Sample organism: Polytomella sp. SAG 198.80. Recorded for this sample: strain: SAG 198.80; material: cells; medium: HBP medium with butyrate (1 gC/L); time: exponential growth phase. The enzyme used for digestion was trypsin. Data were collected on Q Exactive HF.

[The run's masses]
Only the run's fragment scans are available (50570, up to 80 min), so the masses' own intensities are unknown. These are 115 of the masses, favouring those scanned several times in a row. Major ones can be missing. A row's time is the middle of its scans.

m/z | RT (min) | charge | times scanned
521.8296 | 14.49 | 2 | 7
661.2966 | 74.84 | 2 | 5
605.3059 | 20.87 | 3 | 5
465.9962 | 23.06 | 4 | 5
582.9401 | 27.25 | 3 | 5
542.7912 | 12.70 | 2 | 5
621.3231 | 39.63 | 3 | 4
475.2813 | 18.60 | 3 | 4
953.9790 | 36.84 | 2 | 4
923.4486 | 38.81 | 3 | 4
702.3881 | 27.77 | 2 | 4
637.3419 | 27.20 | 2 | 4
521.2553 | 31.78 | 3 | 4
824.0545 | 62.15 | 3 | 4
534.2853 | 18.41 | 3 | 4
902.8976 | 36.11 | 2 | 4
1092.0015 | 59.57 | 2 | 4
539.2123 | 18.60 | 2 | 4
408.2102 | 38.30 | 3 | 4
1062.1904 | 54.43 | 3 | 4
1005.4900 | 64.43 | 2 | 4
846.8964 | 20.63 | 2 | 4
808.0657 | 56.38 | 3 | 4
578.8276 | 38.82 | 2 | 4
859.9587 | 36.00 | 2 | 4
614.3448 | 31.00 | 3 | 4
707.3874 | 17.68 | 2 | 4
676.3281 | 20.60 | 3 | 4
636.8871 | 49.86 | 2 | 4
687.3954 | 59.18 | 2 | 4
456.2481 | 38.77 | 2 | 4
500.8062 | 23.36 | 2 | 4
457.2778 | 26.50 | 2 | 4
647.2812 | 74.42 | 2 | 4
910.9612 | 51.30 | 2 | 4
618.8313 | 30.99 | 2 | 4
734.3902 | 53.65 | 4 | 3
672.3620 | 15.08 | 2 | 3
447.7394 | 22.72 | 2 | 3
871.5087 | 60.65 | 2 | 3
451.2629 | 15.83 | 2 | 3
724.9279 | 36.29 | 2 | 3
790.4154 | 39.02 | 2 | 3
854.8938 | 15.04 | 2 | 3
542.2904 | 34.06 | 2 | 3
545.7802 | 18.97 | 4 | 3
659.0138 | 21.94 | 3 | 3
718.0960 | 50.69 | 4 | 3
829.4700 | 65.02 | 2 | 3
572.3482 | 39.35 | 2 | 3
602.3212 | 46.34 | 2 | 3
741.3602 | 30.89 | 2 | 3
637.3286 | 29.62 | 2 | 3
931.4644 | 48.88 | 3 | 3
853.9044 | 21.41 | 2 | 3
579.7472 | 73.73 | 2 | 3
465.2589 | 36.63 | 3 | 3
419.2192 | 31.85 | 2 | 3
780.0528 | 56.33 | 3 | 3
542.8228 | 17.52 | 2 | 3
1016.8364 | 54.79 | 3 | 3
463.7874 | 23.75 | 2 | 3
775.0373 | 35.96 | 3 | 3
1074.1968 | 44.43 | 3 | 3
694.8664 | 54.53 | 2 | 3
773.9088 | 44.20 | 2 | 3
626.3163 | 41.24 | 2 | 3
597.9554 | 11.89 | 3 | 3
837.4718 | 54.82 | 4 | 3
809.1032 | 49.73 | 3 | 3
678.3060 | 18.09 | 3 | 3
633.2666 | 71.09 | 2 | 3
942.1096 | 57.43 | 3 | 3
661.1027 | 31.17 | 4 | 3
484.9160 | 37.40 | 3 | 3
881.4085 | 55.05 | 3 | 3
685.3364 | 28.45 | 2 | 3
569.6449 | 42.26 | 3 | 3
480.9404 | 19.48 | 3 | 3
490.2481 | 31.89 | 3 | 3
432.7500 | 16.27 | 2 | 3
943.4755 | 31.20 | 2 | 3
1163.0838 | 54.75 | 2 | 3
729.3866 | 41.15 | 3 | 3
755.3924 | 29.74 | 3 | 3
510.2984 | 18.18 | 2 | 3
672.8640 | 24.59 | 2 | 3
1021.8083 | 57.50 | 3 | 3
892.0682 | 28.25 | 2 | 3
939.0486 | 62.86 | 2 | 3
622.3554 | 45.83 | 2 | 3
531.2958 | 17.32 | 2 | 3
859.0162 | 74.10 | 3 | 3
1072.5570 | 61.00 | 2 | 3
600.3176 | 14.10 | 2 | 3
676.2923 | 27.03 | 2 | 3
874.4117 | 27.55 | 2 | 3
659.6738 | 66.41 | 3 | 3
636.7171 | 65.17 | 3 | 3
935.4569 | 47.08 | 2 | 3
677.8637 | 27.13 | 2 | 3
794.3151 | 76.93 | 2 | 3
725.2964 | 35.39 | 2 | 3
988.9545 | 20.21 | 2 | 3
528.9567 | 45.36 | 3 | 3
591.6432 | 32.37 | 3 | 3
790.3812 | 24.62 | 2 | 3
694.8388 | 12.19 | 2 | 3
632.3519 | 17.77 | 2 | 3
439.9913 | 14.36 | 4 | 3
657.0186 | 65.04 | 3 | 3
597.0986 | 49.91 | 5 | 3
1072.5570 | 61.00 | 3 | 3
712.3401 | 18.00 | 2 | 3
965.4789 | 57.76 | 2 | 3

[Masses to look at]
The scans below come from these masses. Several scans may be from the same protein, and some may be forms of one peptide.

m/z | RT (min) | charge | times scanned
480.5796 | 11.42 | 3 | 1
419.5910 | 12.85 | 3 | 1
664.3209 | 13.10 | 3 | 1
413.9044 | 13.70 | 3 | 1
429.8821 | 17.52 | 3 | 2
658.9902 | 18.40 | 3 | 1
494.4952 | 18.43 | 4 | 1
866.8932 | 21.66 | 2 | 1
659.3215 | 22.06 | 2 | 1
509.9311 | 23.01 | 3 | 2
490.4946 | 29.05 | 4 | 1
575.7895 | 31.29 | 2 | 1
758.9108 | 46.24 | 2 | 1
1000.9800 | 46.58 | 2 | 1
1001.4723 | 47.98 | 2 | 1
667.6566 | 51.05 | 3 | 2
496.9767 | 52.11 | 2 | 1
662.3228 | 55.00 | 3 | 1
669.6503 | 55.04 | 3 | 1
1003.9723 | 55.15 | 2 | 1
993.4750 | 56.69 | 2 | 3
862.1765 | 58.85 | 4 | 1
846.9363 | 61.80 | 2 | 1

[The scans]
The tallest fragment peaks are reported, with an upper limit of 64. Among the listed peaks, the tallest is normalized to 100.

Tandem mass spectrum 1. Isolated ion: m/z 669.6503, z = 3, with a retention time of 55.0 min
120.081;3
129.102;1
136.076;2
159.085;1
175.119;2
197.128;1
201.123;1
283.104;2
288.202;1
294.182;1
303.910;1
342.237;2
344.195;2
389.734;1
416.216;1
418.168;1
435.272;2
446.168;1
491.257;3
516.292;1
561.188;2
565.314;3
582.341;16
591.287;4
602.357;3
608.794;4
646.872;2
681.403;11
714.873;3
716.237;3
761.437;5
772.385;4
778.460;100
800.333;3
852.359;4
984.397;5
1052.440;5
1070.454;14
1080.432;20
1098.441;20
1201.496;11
Annotated peaks: -
Suggested sequence: no reliable match

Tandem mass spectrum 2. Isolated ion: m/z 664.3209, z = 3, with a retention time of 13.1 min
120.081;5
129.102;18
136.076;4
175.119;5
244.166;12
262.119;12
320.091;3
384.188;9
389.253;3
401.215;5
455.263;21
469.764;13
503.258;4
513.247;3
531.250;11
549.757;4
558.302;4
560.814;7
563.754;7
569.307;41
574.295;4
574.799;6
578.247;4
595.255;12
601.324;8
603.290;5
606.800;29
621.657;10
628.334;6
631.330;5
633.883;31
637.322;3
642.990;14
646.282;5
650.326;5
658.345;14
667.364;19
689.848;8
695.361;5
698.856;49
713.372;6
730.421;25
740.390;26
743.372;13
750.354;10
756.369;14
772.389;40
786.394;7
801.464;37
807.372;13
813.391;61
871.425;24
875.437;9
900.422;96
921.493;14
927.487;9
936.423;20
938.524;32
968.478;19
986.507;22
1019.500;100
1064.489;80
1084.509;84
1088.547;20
Annotated peaks: 120.081 is immonium F, 129.102 is y1-18, 244.166 is y2, 320.091 is b3, 384.188 is b4-64, 455.263 is y4, 469.764 is y8^2, 595.255 is b5, 642.990 is parent-64^3, 650.326 is y11^2, 689.848 is y12-18^2, 698.856 is y12^2, 730.421 is y6, 740.390 is y13-64^2, 772.389 is y13^2, 801.464 is y7, 921.493 is y8-17, 938.524 is y8
Suggested sequence: DGM[Oxidation]KFPDM[Oxidation]VHAFKPNPK (99%)

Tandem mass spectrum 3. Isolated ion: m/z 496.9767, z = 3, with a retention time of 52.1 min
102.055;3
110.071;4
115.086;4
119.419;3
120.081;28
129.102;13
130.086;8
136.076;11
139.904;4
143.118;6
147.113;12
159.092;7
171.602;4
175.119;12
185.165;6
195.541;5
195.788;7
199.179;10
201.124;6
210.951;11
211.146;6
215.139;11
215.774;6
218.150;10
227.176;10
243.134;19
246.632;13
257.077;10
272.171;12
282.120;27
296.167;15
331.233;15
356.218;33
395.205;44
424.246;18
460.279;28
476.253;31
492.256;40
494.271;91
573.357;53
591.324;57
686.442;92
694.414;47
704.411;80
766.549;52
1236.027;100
Annotated peaks: 102.055 is immonium E, 110.071 is immonium H, 129.102 is y1-18, 130.086 is y1-17, 147.113 is y1, 199.179 is int(LL-28), 201.124 is y2-17, 211.146 is int(PL), 215.139 is int(LE-28), 218.150 is y2, 227.176 is int(LL), 243.134 is int(LE), 282.120 is b3, 296.167 is b6^2, 331.233 is y3, 356.218 is int(LLE), 395.205 is b4, 460.279 is y4, 494.271 is b5, 573.357 is y5, 591.324 is b6, 686.442 is y6, 704.411 is b7
Suggested sequence: GSHIVPLVLLELAK (99%)

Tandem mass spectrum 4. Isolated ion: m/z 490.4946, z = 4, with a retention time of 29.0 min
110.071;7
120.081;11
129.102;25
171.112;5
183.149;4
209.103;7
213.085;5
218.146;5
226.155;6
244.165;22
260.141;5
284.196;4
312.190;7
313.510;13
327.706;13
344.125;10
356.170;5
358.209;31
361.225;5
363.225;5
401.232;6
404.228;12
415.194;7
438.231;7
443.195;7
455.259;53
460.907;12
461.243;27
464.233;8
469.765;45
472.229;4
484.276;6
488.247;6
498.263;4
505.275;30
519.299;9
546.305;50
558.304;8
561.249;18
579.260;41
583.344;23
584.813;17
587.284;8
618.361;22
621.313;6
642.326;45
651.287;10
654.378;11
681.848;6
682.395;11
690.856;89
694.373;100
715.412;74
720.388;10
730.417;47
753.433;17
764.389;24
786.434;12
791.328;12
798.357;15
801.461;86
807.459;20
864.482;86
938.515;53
Against scan 2, the neutral mass is about 31.99 Da lighter. Shared peaks include that scan's y2, y4, y6, y7, y8 and y8^2.
Annotated peaks: 110.071 is immonium H, 120.081 is immonium F, 129.102 is y1-18, 209.103 is int(HA), 213.085 is int(PD), 226.155 is y2-18, 244.165 is y2, 260.141 is int(MK), 313.510 is y8^3, 344.125 is int(PDM), 356.170 is int(HAF), 358.209 is y3, 401.232 is y7^2, 438.231 is y4-17, 443.195 is int(PDMV), 455.259 is y4, 460.907 is y12^3, 461.243 is y8-17^2, 464.233 is int(GMKF), 469.765 is y8^2, 488.247 is int(KFPD), 519.299 is y9^2, 561.249 is b5-18, 579.260 is b5, 584.813 is y10^2, 642.326 is y11^2, 651.287 is int(PDMVHA), 681.848 is y12-18^2, 690.856 is y12^2, 730.417 is y6, 764.389 is y13^2, 791.328 is b7, 801.461 is y7, 938.515 is y8
Suggested sequence: DGMKFPDMVHAFKPNPK (99%)

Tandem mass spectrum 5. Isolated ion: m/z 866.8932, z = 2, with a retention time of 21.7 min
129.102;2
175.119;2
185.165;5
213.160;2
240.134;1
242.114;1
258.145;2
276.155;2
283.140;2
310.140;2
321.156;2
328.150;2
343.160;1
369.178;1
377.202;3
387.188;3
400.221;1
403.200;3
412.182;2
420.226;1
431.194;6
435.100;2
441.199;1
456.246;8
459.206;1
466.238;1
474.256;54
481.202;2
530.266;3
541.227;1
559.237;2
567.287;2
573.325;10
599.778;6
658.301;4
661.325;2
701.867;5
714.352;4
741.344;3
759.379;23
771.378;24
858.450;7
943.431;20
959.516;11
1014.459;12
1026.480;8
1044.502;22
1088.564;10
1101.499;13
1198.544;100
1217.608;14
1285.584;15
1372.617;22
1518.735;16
Annotated peaks: 175.119 is y1, 242.114 is b3-18, 343.160 is b4-18, 466.238 is y4, 567.287 is y5, 599.778 is y12^2, 714.352 is y6, 771.378 is y7, 943.431 is y9, 1014.459 is y10, 1101.499 is y11, 1198.544 is y12, 1285.584 is y13, 1372.617 is y14
Suggested sequence: TASTSSPSAGDGFTSFGR (99%)

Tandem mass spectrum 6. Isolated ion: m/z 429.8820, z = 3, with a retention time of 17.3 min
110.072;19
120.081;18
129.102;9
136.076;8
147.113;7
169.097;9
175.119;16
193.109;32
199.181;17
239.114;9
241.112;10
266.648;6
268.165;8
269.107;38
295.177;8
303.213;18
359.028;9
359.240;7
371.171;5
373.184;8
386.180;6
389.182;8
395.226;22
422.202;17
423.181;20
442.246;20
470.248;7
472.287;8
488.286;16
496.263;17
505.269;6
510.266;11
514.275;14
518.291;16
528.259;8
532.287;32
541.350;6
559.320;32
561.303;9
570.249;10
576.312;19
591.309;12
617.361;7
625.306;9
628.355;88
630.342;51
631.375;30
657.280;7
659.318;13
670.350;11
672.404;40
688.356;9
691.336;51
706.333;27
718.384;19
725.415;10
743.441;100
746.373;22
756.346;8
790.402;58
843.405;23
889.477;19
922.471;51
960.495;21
Annotated peaks: 110.072 is immonium H, 120.081 is immonium F, 129.102 is y1-18, 147.113 is y1, 241.112 is a2, 266.648 is y4^2, 269.107 is b2, 386.180 is int(HTF), 389.182 is int(PGFS), 395.226 is y3, 423.181 is b4, 510.266 is y9^2, 514.275 is y4-18, 532.287 is y4, 570.249 is b5, 625.306 is int(PGFSVH), 657.280 is b6, 718.384 is y6, 756.346 is b7, 922.471 is y8
Suggested sequence: HMPGFSVHTFK (99%)

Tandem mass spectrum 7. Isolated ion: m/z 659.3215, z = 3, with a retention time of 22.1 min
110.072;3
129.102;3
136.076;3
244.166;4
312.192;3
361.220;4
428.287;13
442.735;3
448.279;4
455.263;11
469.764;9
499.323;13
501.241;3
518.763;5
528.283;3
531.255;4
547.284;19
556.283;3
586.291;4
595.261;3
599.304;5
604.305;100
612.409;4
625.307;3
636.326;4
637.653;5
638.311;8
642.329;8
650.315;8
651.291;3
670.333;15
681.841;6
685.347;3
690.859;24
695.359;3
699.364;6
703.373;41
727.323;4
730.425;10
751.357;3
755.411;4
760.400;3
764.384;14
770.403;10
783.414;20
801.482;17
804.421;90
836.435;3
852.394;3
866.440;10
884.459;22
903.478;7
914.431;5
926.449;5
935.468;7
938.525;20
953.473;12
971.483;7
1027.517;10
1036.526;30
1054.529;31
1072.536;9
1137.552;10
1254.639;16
Annotated peaks: 110.072 is immonium H, 129.102 is y1-18, 244.166 is y2, 455.263 is y4, 469.764 is y8^2, 531.255 is b5-64, 595.261 is b5, 642.329 is y11^2, 681.841 is y12-18^2, 690.859 is y12^2, 730.425 is y6, 764.384 is y13^2, 938.525 is y8
Suggested sequence: DGM[Oxidation]KFPDMVHAFKPNPK isolated at M+1 (85%)

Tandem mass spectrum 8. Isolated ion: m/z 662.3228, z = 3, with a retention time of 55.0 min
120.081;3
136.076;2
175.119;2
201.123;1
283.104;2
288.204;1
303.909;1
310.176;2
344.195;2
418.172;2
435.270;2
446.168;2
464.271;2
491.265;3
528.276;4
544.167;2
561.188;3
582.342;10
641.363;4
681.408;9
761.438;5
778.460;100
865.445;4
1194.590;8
Annotated peaks: 120.081 is immonium F, 136.076 is immonium Y, 175.119 is y1, 283.104 is b3-18, 288.204 is y2, 344.195 is int(PVF), 435.270 is y3, 446.168 is b4-18, 491.265 is int(PVFF), 561.188 is b5-18, 582.342 is y4, 681.408 is y5, 761.438 is y6-17, 778.460 is y6, 1194.590 is y10
Suggested sequence: EGNYDLVGNNMPVFFIR (90%)

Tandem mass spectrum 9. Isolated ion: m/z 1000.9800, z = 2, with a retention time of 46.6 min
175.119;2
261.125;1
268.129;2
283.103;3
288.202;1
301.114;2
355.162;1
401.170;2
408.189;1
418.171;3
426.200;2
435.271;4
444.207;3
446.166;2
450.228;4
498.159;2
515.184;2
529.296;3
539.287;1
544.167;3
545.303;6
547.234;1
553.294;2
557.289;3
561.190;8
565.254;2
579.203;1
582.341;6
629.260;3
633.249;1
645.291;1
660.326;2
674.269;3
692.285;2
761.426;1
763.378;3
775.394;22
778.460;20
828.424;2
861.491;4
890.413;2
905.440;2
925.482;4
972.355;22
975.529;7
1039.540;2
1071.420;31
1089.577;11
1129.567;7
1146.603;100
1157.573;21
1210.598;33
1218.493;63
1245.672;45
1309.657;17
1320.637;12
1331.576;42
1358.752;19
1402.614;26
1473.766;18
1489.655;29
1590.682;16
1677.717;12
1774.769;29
Against scan 8, the neutral mass is about 16.00 Da heavier. The peaks in common include scan 8's y1, y2, y3, y4 and y6. Shifted by that mass: that scan's y10 to 1210.598.
Annotated peaks: 175.119 is y1, 283.103 is b3-18, 288.202 is y2, 301.114 is b3, 435.271 is y3, 446.166 is b4-18, 561.190 is b5-18, 579.203 is b5, 582.341 is y4, 674.269 is b6-18, 692.285 is b6, 761.426 is y6-17, 778.460 is y6, 861.491 is y7-64, 1039.540 is y8, 1089.577 is y9-64, 1146.603 is y10-64, 1210.598 is y10, 1245.672 is y11-64, 1309.657 is y11, 1358.752 is y12-64
Suggested sequence: EGNYDLVGNNM[Oxidation]PVFFIR (99%)

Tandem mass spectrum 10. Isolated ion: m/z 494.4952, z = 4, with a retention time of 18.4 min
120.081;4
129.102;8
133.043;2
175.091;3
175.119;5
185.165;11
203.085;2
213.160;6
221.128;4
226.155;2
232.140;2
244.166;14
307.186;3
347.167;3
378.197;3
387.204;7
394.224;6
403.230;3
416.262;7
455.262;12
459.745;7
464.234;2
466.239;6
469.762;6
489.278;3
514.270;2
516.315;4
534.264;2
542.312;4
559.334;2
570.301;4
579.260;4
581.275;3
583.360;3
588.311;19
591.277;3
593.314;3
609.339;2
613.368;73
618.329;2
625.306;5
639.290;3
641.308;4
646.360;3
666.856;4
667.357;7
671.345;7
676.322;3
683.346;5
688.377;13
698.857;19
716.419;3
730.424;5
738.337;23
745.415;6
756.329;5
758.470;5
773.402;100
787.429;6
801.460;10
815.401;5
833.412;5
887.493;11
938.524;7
Relative to scan 2, this peptide measures about 15.99 Da lighter. Recurring here: that scan's y2, y4, y6, y7, y8, y8^2 and y12^2. Moved by the same mass: scan 2's b5 to 579.260.
Annotated peaks: 120.081 is immonium F, 129.102 is y1-18, 226.155 is y2-18, 244.166 is y2, 455.262 is y4, 466.239 is y12^3, 469.762 is y8^2, 579.260 is b5, 583.360 is y5, 666.856 is y12-64^2, 698.857 is y12^2, 730.424 is y6, 801.460 is y7, 938.524 is y8
Suggested sequence: DGMKFPDM[Oxidation]VHAFKPNPK (99%)

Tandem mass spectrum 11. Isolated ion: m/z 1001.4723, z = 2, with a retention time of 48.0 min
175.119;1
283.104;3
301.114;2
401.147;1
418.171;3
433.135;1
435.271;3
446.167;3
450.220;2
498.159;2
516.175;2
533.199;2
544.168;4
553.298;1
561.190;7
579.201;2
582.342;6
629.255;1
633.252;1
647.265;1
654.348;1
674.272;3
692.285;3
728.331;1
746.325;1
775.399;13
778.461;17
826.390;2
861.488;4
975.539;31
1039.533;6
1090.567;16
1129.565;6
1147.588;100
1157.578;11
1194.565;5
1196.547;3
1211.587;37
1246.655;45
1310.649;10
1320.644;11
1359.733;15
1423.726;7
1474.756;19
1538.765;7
Relative to scan 9, the neutral mass is about 0.98 Da heavier. Recurring here: that scan's b3, b5, b6, y1, y3, y4, y6 and y8. Moved by the same mass: that scan's y10 to 1211.587, y11 to 1310.649.
Annotated peaks: 175.119 is y1, 283.104 is b3-18, 301.114 is b3, 435.271 is y3, 446.167 is b4-18, 561.190 is b5-18, 579.201 is b5, 582.342 is y4, 674.272 is b6-18, 692.285 is b6, 778.461 is y6, 975.539 is y8-64, 1039.533 is y8, 1090.567 is y9-64, 1147.588 is y10-64, 1194.565 is y10-17, 1211.587 is y10, 1246.655 is y11-64, 1310.649 is y11, 1359.733 is y12-64, 1423.726 is y12, 1538.765 is y13
Suggested sequence: EGNYDLVGN[Deamidated]NM[Oxidation]PVFFIR (90%) or EGNYDLVGNN[Deamidated]M[Oxidation]PVFFIR (5%)
The doubt is over which residue is modified.

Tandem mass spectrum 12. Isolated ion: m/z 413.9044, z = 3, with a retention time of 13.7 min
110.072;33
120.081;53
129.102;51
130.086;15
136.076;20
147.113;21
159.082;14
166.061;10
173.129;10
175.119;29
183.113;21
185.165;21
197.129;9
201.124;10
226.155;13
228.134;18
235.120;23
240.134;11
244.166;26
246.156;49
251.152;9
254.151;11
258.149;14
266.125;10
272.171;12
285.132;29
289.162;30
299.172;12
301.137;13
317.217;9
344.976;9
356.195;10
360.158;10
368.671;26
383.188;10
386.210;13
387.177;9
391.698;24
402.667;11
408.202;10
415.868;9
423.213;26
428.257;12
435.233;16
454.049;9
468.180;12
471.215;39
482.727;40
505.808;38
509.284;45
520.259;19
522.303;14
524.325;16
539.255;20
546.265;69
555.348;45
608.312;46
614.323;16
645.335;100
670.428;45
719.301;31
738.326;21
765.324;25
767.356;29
Annotated peaks: 110.072 is immonium H, 120.081 is immonium F, 129.102 is y1-18, 130.086 is y1-17, 147.113 is y1, 285.132 is b2, 317.217 is y3, 428.257 is y4-17, 471.215 is b3, 670.428 is y6
Suggested sequence: FHWVPKQGIK (60%)

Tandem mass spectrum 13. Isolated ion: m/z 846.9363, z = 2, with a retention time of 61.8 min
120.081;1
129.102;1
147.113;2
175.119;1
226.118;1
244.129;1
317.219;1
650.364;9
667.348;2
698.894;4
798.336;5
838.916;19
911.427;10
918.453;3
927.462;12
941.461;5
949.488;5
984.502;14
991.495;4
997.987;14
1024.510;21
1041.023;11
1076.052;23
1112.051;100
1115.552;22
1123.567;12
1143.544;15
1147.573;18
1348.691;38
Annotated peaks: 120.081 is immonium F, 175.119 is y1, 226.118 is b3-18, 244.129 is b3, 798.336 is y6, 911.427 is y7, 1024.510 is y8, 1348.691 is y11
Suggested sequence: SGVTPQVLIESMFER (99%)

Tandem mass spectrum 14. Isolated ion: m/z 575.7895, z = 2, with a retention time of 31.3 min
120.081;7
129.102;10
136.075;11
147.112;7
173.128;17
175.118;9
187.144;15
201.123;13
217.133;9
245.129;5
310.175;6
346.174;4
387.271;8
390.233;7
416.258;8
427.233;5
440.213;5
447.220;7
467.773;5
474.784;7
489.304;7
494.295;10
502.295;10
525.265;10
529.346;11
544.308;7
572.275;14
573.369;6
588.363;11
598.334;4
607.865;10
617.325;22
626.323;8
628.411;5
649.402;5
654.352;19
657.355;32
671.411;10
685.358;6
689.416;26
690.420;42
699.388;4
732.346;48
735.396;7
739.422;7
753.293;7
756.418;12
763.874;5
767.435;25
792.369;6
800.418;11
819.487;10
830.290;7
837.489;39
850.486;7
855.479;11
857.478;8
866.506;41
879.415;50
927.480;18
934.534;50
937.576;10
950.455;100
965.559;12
Annotated peaks: 120.081 is immonium F, 173.128 is a2, 175.118 is y1, 201.123 is b2, 387.271 is y3, 440.213 is y7^2, 447.220 is int(LAFD), 502.295 is y4, 617.325 is y5, 732.346 is y6, 879.415 is y7, 950.455 is y8
Suggested sequence: SLAFDDDIVR (99%)

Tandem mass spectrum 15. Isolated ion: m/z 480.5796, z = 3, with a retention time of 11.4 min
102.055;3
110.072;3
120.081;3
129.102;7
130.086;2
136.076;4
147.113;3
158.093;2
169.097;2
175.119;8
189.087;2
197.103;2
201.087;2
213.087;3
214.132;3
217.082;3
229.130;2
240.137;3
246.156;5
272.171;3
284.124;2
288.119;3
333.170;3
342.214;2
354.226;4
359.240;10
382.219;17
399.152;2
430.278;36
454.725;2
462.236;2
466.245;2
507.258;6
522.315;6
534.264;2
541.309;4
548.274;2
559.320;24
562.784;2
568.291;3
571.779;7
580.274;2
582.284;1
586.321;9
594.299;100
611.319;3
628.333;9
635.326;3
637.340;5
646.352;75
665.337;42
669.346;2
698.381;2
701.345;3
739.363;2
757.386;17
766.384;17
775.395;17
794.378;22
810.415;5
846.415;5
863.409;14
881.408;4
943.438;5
Annotated peaks: 102.055 is immonium E, 158.093 is y1-17, 169.097 is int(PA), 175.119 is y1, 189.087 is int(ES-28), 197.103 is b2-17, 201.087 is int(AE), 213.087 is int(PD), 214.132 is b2, 217.082 is int(ES), 229.130 is y2-17, 240.137 is b5^2, 246.156 is y2, 284.124 is int(APD), 288.119 is int(AES), 333.170 is b7^2, 342.214 is y3-17, 354.226 is a4, 359.240 is y3, 382.219 is b4, 430.278 is y4, 541.309 is y5-18, 559.320 is y5, 594.299 is b6, 637.340 is a7, 646.352 is y6, 665.337 is b7, 757.386 is y7-18, 766.384 is a8, 775.395 is y7, 794.378 is b8, 881.408 is b9
Suggested sequence: GRPAPDAESEALAR (99%)

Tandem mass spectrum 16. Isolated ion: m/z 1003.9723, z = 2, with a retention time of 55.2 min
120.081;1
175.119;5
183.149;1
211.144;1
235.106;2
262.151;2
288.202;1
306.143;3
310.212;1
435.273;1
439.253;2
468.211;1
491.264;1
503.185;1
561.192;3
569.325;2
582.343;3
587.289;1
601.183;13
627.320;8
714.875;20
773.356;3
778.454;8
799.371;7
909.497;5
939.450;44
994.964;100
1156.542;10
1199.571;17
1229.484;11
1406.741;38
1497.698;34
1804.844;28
Compared with scan 8, the neutral mass is about 21.98 Da heavier. The peaks in common include scan 8's y1, y2, y3, y4 and y6.
Annotated peaks: 120.081 is immonium F, 175.119 is y1, 288.202 is y2, 435.273 is y3, 491.264 is int(PVFF), 582.343 is y4, 601.183 is b5, 778.454 is y6, 909.497 is y7, 939.450 is y16^2, 994.964 is parent-18^2, 1229.484 is b11, 1406.741 is y12
Suggested sequence: EGNYDLVGNNMPVFFIR plus a sodium ion in place of a proton (+21.982 Da), site not determined (90%)

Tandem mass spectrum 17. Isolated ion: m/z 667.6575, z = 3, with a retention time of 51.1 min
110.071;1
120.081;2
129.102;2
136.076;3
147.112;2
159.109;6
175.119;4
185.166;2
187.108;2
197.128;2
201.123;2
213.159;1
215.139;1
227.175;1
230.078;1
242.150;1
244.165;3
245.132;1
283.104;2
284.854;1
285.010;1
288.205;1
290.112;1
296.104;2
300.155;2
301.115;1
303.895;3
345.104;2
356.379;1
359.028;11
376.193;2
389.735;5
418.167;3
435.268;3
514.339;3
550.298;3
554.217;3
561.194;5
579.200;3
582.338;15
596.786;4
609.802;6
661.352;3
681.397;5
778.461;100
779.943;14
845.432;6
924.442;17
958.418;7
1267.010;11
The same neutral mass as scan 9, at another charge, but 5 min later. The peaks in common include scan 9's b3, b5, y1, y2, y3, y4 and y6.
Annotated peaks: 120.081 is immonium F, 136.076 is immonium Y, 175.119 is y1, 185.166 is int(LV-28), 197.128 is int(PV), 213.159 is int(LV), 283.104 is b3-18, 288.205 is y2, 301.115 is b3, 389.735 is y6^2, 435.268 is y3, 561.194 is b5-18, 579.200 is b5, 582.338 is y4, 681.397 is y5, 778.461 is y6
Suggested sequence: EGNYDLVGNNM[Oxidation]PVFFIR (99%)

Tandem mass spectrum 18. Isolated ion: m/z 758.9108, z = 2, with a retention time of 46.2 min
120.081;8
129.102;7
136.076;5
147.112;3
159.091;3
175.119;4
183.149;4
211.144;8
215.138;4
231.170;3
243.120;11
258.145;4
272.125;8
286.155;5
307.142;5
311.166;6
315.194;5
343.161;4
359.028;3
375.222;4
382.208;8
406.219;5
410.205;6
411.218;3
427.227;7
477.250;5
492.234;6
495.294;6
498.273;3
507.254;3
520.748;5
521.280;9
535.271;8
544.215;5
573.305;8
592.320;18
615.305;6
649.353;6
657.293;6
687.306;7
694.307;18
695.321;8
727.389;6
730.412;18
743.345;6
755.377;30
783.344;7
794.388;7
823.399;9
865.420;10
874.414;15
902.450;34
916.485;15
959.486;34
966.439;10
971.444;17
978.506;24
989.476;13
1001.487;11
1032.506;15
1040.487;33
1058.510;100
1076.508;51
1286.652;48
Annotated peaks: -
Suggested sequence: no peptide assigned

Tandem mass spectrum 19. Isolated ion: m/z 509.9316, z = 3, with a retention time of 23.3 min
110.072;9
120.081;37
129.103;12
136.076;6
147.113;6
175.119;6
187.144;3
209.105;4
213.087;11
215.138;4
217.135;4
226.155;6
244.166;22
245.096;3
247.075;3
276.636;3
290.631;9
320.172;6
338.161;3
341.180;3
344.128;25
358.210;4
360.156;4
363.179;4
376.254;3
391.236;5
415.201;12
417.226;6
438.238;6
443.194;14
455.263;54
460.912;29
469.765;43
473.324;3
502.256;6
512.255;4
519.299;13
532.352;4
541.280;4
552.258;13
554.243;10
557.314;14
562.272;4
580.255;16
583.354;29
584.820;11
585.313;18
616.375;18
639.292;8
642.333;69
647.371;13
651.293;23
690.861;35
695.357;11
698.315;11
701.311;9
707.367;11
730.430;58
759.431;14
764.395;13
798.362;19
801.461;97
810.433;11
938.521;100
Against scan 4, this peptide measures about 431.18 Da lighter. The peaks in common include that scan's y7, y8, y8^2, y9^2, y10^2, y11^2, y12^2 and y12^3. Shifted by that mass: that scan's b7 to 360.156 (b3 here).
Annotated peaks: 110.072 is immonium H, 120.081 is immonium F, 129.103 is y1-18, 147.113 is y1, 209.105 is int(HA), 213.087 is int(PD), 217.135 is a2, 226.155 is y2-18, 244.166 is y2, 247.075 is int(DM), 341.180 is y3-17, 344.128 is int(PDM), 358.210 is y3, 360.156 is b3, 438.238 is y4-17, 443.194 is int(PDMV), 455.263 is y4, 460.912 is y12^3, 469.765 is y8^2, 519.299 is y9^2, 580.255 is int(PDMVH), 583.354 is y5, 584.820 is y10^2, 642.333 is y11^2, 651.293 is int(PDMVHA), 690.861 is y12^2, 730.430 is y6, 764.395 is parent^2, 798.362 is b7, 801.461 is y7, 938.521 is y8
Suggested sequence: FPDMVHAFKPNPK (99%)

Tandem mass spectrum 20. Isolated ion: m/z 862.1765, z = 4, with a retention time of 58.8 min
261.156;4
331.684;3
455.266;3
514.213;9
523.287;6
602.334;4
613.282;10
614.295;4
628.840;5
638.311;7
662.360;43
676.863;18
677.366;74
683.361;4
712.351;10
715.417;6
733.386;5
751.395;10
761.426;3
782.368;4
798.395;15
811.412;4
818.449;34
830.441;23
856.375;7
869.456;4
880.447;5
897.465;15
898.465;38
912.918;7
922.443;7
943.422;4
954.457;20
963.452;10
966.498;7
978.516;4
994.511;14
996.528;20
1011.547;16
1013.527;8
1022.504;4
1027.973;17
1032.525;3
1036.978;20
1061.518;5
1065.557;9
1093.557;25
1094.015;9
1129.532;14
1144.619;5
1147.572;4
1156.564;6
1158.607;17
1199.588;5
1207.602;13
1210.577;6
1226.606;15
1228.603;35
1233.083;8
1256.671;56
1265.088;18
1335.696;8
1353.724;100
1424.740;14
Annotated peaks: 331.684 is y5^2, 662.360 is y5, 761.426 is y6, 818.449 is y7, 856.375 is b14^2, 912.918 is b15^2, 963.452 is b16^2, 1027.973 is b17-18^2, 1036.978 is b17^2, 1147.572 is y10, 1265.088 is b21^2
Suggested sequence: ILDFLSHQPESC[Carbamidomethyl]HM[Oxidation]LTFILDDVGVPLNYR (90%)

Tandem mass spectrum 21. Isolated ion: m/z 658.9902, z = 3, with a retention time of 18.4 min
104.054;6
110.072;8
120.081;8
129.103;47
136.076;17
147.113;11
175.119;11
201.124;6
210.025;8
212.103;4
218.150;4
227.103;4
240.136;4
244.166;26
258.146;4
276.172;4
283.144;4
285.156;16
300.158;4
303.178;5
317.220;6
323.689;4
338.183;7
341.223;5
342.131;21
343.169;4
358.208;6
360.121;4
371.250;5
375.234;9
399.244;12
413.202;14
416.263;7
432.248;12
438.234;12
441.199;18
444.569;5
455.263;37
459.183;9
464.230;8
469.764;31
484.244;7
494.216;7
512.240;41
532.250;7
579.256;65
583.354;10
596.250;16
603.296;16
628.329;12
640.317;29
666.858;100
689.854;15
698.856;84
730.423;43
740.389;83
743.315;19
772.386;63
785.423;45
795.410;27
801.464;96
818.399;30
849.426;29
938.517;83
The same neutral mass as scan 10, at another charge and at about the same time. The peaks in common include scan 10's y2, y4, y5, y6, y7, y8, y8^2 and y12^2.
Annotated peaks: 104.054 is immonium M, 110.072 is immonium H, 120.081 is immonium F, 129.103 is y1-18, 147.113 is y1, 212.103 is int(PN), 244.166 is y2, 276.172 is int(KF), 358.208 is y3, 360.121 is int(PDM[Oxidation]), 438.234 is y4-17, 455.263 is y4, 464.230 is int(GMKF), 469.764 is y8^2, 579.256 is b5, 583.354 is y5, 596.250 is int(PDM[Oxidation]VH), 666.858 is y12-64^2, 689.854 is y12-18^2, 698.856 is y12^2, 730.423 is y6, 740.389 is y13-64^2, 772.386 is y13^2, 801.464 is y7, 938.517 is y8
Suggested sequence: DGMKFPDM[Oxidation]VHAFKPNPK (99%)

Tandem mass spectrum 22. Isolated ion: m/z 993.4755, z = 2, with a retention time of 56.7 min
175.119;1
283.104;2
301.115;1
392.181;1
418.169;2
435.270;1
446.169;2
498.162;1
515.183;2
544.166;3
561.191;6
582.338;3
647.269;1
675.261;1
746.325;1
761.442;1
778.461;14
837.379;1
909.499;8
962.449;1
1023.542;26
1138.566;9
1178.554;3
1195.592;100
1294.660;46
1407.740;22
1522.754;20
Against scan 8, this peptide measures about 0.99 Da heavier. The peaks in common include that scan's y1, y3, y4 and y6. Shifted by that mass: that scan's y10 to 1195.592.
Annotated peaks: 175.119 is y1, 283.104 is b3-18, 301.115 is b3, 392.181 is int(YDL), 435.270 is y3, 446.169 is b4-18, 561.191 is b5-18, 582.338 is y4, 675.261 is b6-17, 778.461 is y6, 909.499 is y7, 1023.542 is y8, 1138.566 is y9, 1178.554 is y10-17, 1195.592 is y10, 1294.660 is y11, 1407.740 is y12, 1522.754 is y13
Suggested sequence: EGNYDLVGN[Deamidated]NMPVFFIR (95%)

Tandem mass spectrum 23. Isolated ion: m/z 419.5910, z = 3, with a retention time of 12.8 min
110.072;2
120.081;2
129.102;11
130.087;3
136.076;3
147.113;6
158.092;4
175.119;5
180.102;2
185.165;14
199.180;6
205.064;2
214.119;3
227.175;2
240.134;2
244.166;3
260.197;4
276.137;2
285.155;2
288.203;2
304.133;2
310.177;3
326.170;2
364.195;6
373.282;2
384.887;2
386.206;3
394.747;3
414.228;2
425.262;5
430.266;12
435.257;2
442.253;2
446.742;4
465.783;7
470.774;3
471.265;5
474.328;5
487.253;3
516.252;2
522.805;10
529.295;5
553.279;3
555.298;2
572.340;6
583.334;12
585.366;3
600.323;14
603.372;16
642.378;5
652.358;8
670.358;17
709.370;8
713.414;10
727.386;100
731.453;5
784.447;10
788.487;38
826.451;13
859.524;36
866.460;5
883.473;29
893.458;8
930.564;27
Annotated peaks: 129.102 is y1-18, 130.087 is y1-17, 147.113 is y1, 185.165 is a2, 260.197 is y2, 285.155 is int(VNA), 310.177 is b3-17, 373.282 is y3, 386.206 is int(AGKE), 394.747 is y7^2, 430.266 is y8^2, 465.783 is y9^2, 474.328 is y4, 522.805 is y10^2, 572.340 is y11^2, 585.366 is y5-18, 603.372 is y5, 788.487 is y7, 859.524 is y8, 930.564 is y9
Suggested sequence: LVNAAGKETLIK (99%)
Likely interfering peptide: LLM[Oxidation]GVGSGTHIR [z=3] - 175.119 is y1, 227.175 is b2, 288.203 is y2, 425.262 is y3, 583.334 is y5, 670.358 is y6, 727.386 is y7, 826.451 is y8, 883.473 is y9

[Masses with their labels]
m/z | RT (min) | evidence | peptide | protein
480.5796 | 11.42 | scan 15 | GRPAPDAESEALAR | Uncharacterized protein (A0A7S0YIJ2)
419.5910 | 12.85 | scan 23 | LVNAAGKETLIK | catalase (A0A7S0VC05)
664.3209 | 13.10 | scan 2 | DGM[Oxidation]KFPDM[Oxidation]VHAFKPNPK | catalase (A0A7S0VC05)
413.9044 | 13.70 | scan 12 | FHWVPKQGIK (uncertain) | catalase (A0A7S0VC05), if the peptide is right
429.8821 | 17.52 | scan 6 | HMPGFSVHTFK | catalase (A0A7S0VC05)
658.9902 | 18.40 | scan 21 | DGMKFPDM[Oxidation]VHAFKPNPK | catalase (A0A7S0VC05)
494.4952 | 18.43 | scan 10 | DGMKFPDM[Oxidation]VHAFKPNPK | catalase (A0A7S0VC05)
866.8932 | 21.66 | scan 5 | TASTSSPSAGDGFTSFGR | Uncharacterized protein (A0A7S0YIJ2)
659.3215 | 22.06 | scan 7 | DGM[Oxidation]KFPDMVHAFKPNPK isolated at M+1 | catalase (A0A7S0VC05)
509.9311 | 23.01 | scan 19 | FPDMVHAFKPNPK | catalase (A0A7S0VC05)
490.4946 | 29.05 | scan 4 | DGMKFPDMVHAFKPNPK | catalase (A0A7S0VC05)
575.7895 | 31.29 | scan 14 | SLAFDDDIVR | catalase (A0A7S0VC05)
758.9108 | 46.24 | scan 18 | unknown | -
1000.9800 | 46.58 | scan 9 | EGNYDLVGNNM[Oxidation]PVFFIR | catalase (A0A7S0VC05)
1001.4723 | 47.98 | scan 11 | EGNYDLVGN[Deamidated]NM[Oxidation]PVFFIR (site uncertain) | catalase (A0A7S0VC05)
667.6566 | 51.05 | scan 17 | EGNYDLVGNNM[Oxidation]PVFFIR | catalase (A0A7S0VC05)
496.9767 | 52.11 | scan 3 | GSHIVPLVLLELAK | Uncharacterized protein (A0A7S0YIJ2)
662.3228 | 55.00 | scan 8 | EGNYDLVGNNMPVFFIR | catalase (A0A7S0VC05)
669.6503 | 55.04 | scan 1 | unknown | -
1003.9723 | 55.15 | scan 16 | EGNYDLVGNNMPVFFIR, carrying a sodium ion in place of a proton (+21.982 Da) at an undetermined site | catalase (A0A7S0VC05)
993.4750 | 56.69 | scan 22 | EGNYDLVGN[Deamidated]NMPVFFIR | catalase (A0A7S0VC05)
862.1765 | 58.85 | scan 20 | ILDFLSHQPESC[Carbamidomethyl]HM[Oxidation]LTFILDDVGVPLNYR | catalase (A0A7S0VC05)
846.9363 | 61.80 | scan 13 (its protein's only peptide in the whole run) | SGVTPQVLIESMFER | Uncharacterized protein (A0A7S0UQ91) (rests on one peptide)

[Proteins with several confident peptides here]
- Scans 2, 4, 6, 7, 8, 9, 10, 11, 14, 16, 17, 19, 20, 21, 22 and 23: 7 peptides of catalase (PPAR00522_LOCUS17514, A0A7S0VC05, Polytomella parva). These scans cover residues 17-50, 59-110 and 121-130 of its 185 residues. Scan 12 may belong here too.
- Scans 3, 5 and 15: 3 peptides of Uncharacterized protein (PPAR00522_LOCUS15370, A0A7S0YIJ2, Polytomella parva). These scans cover residues 45-58, 83-96 and 195-212 of its 611 residues.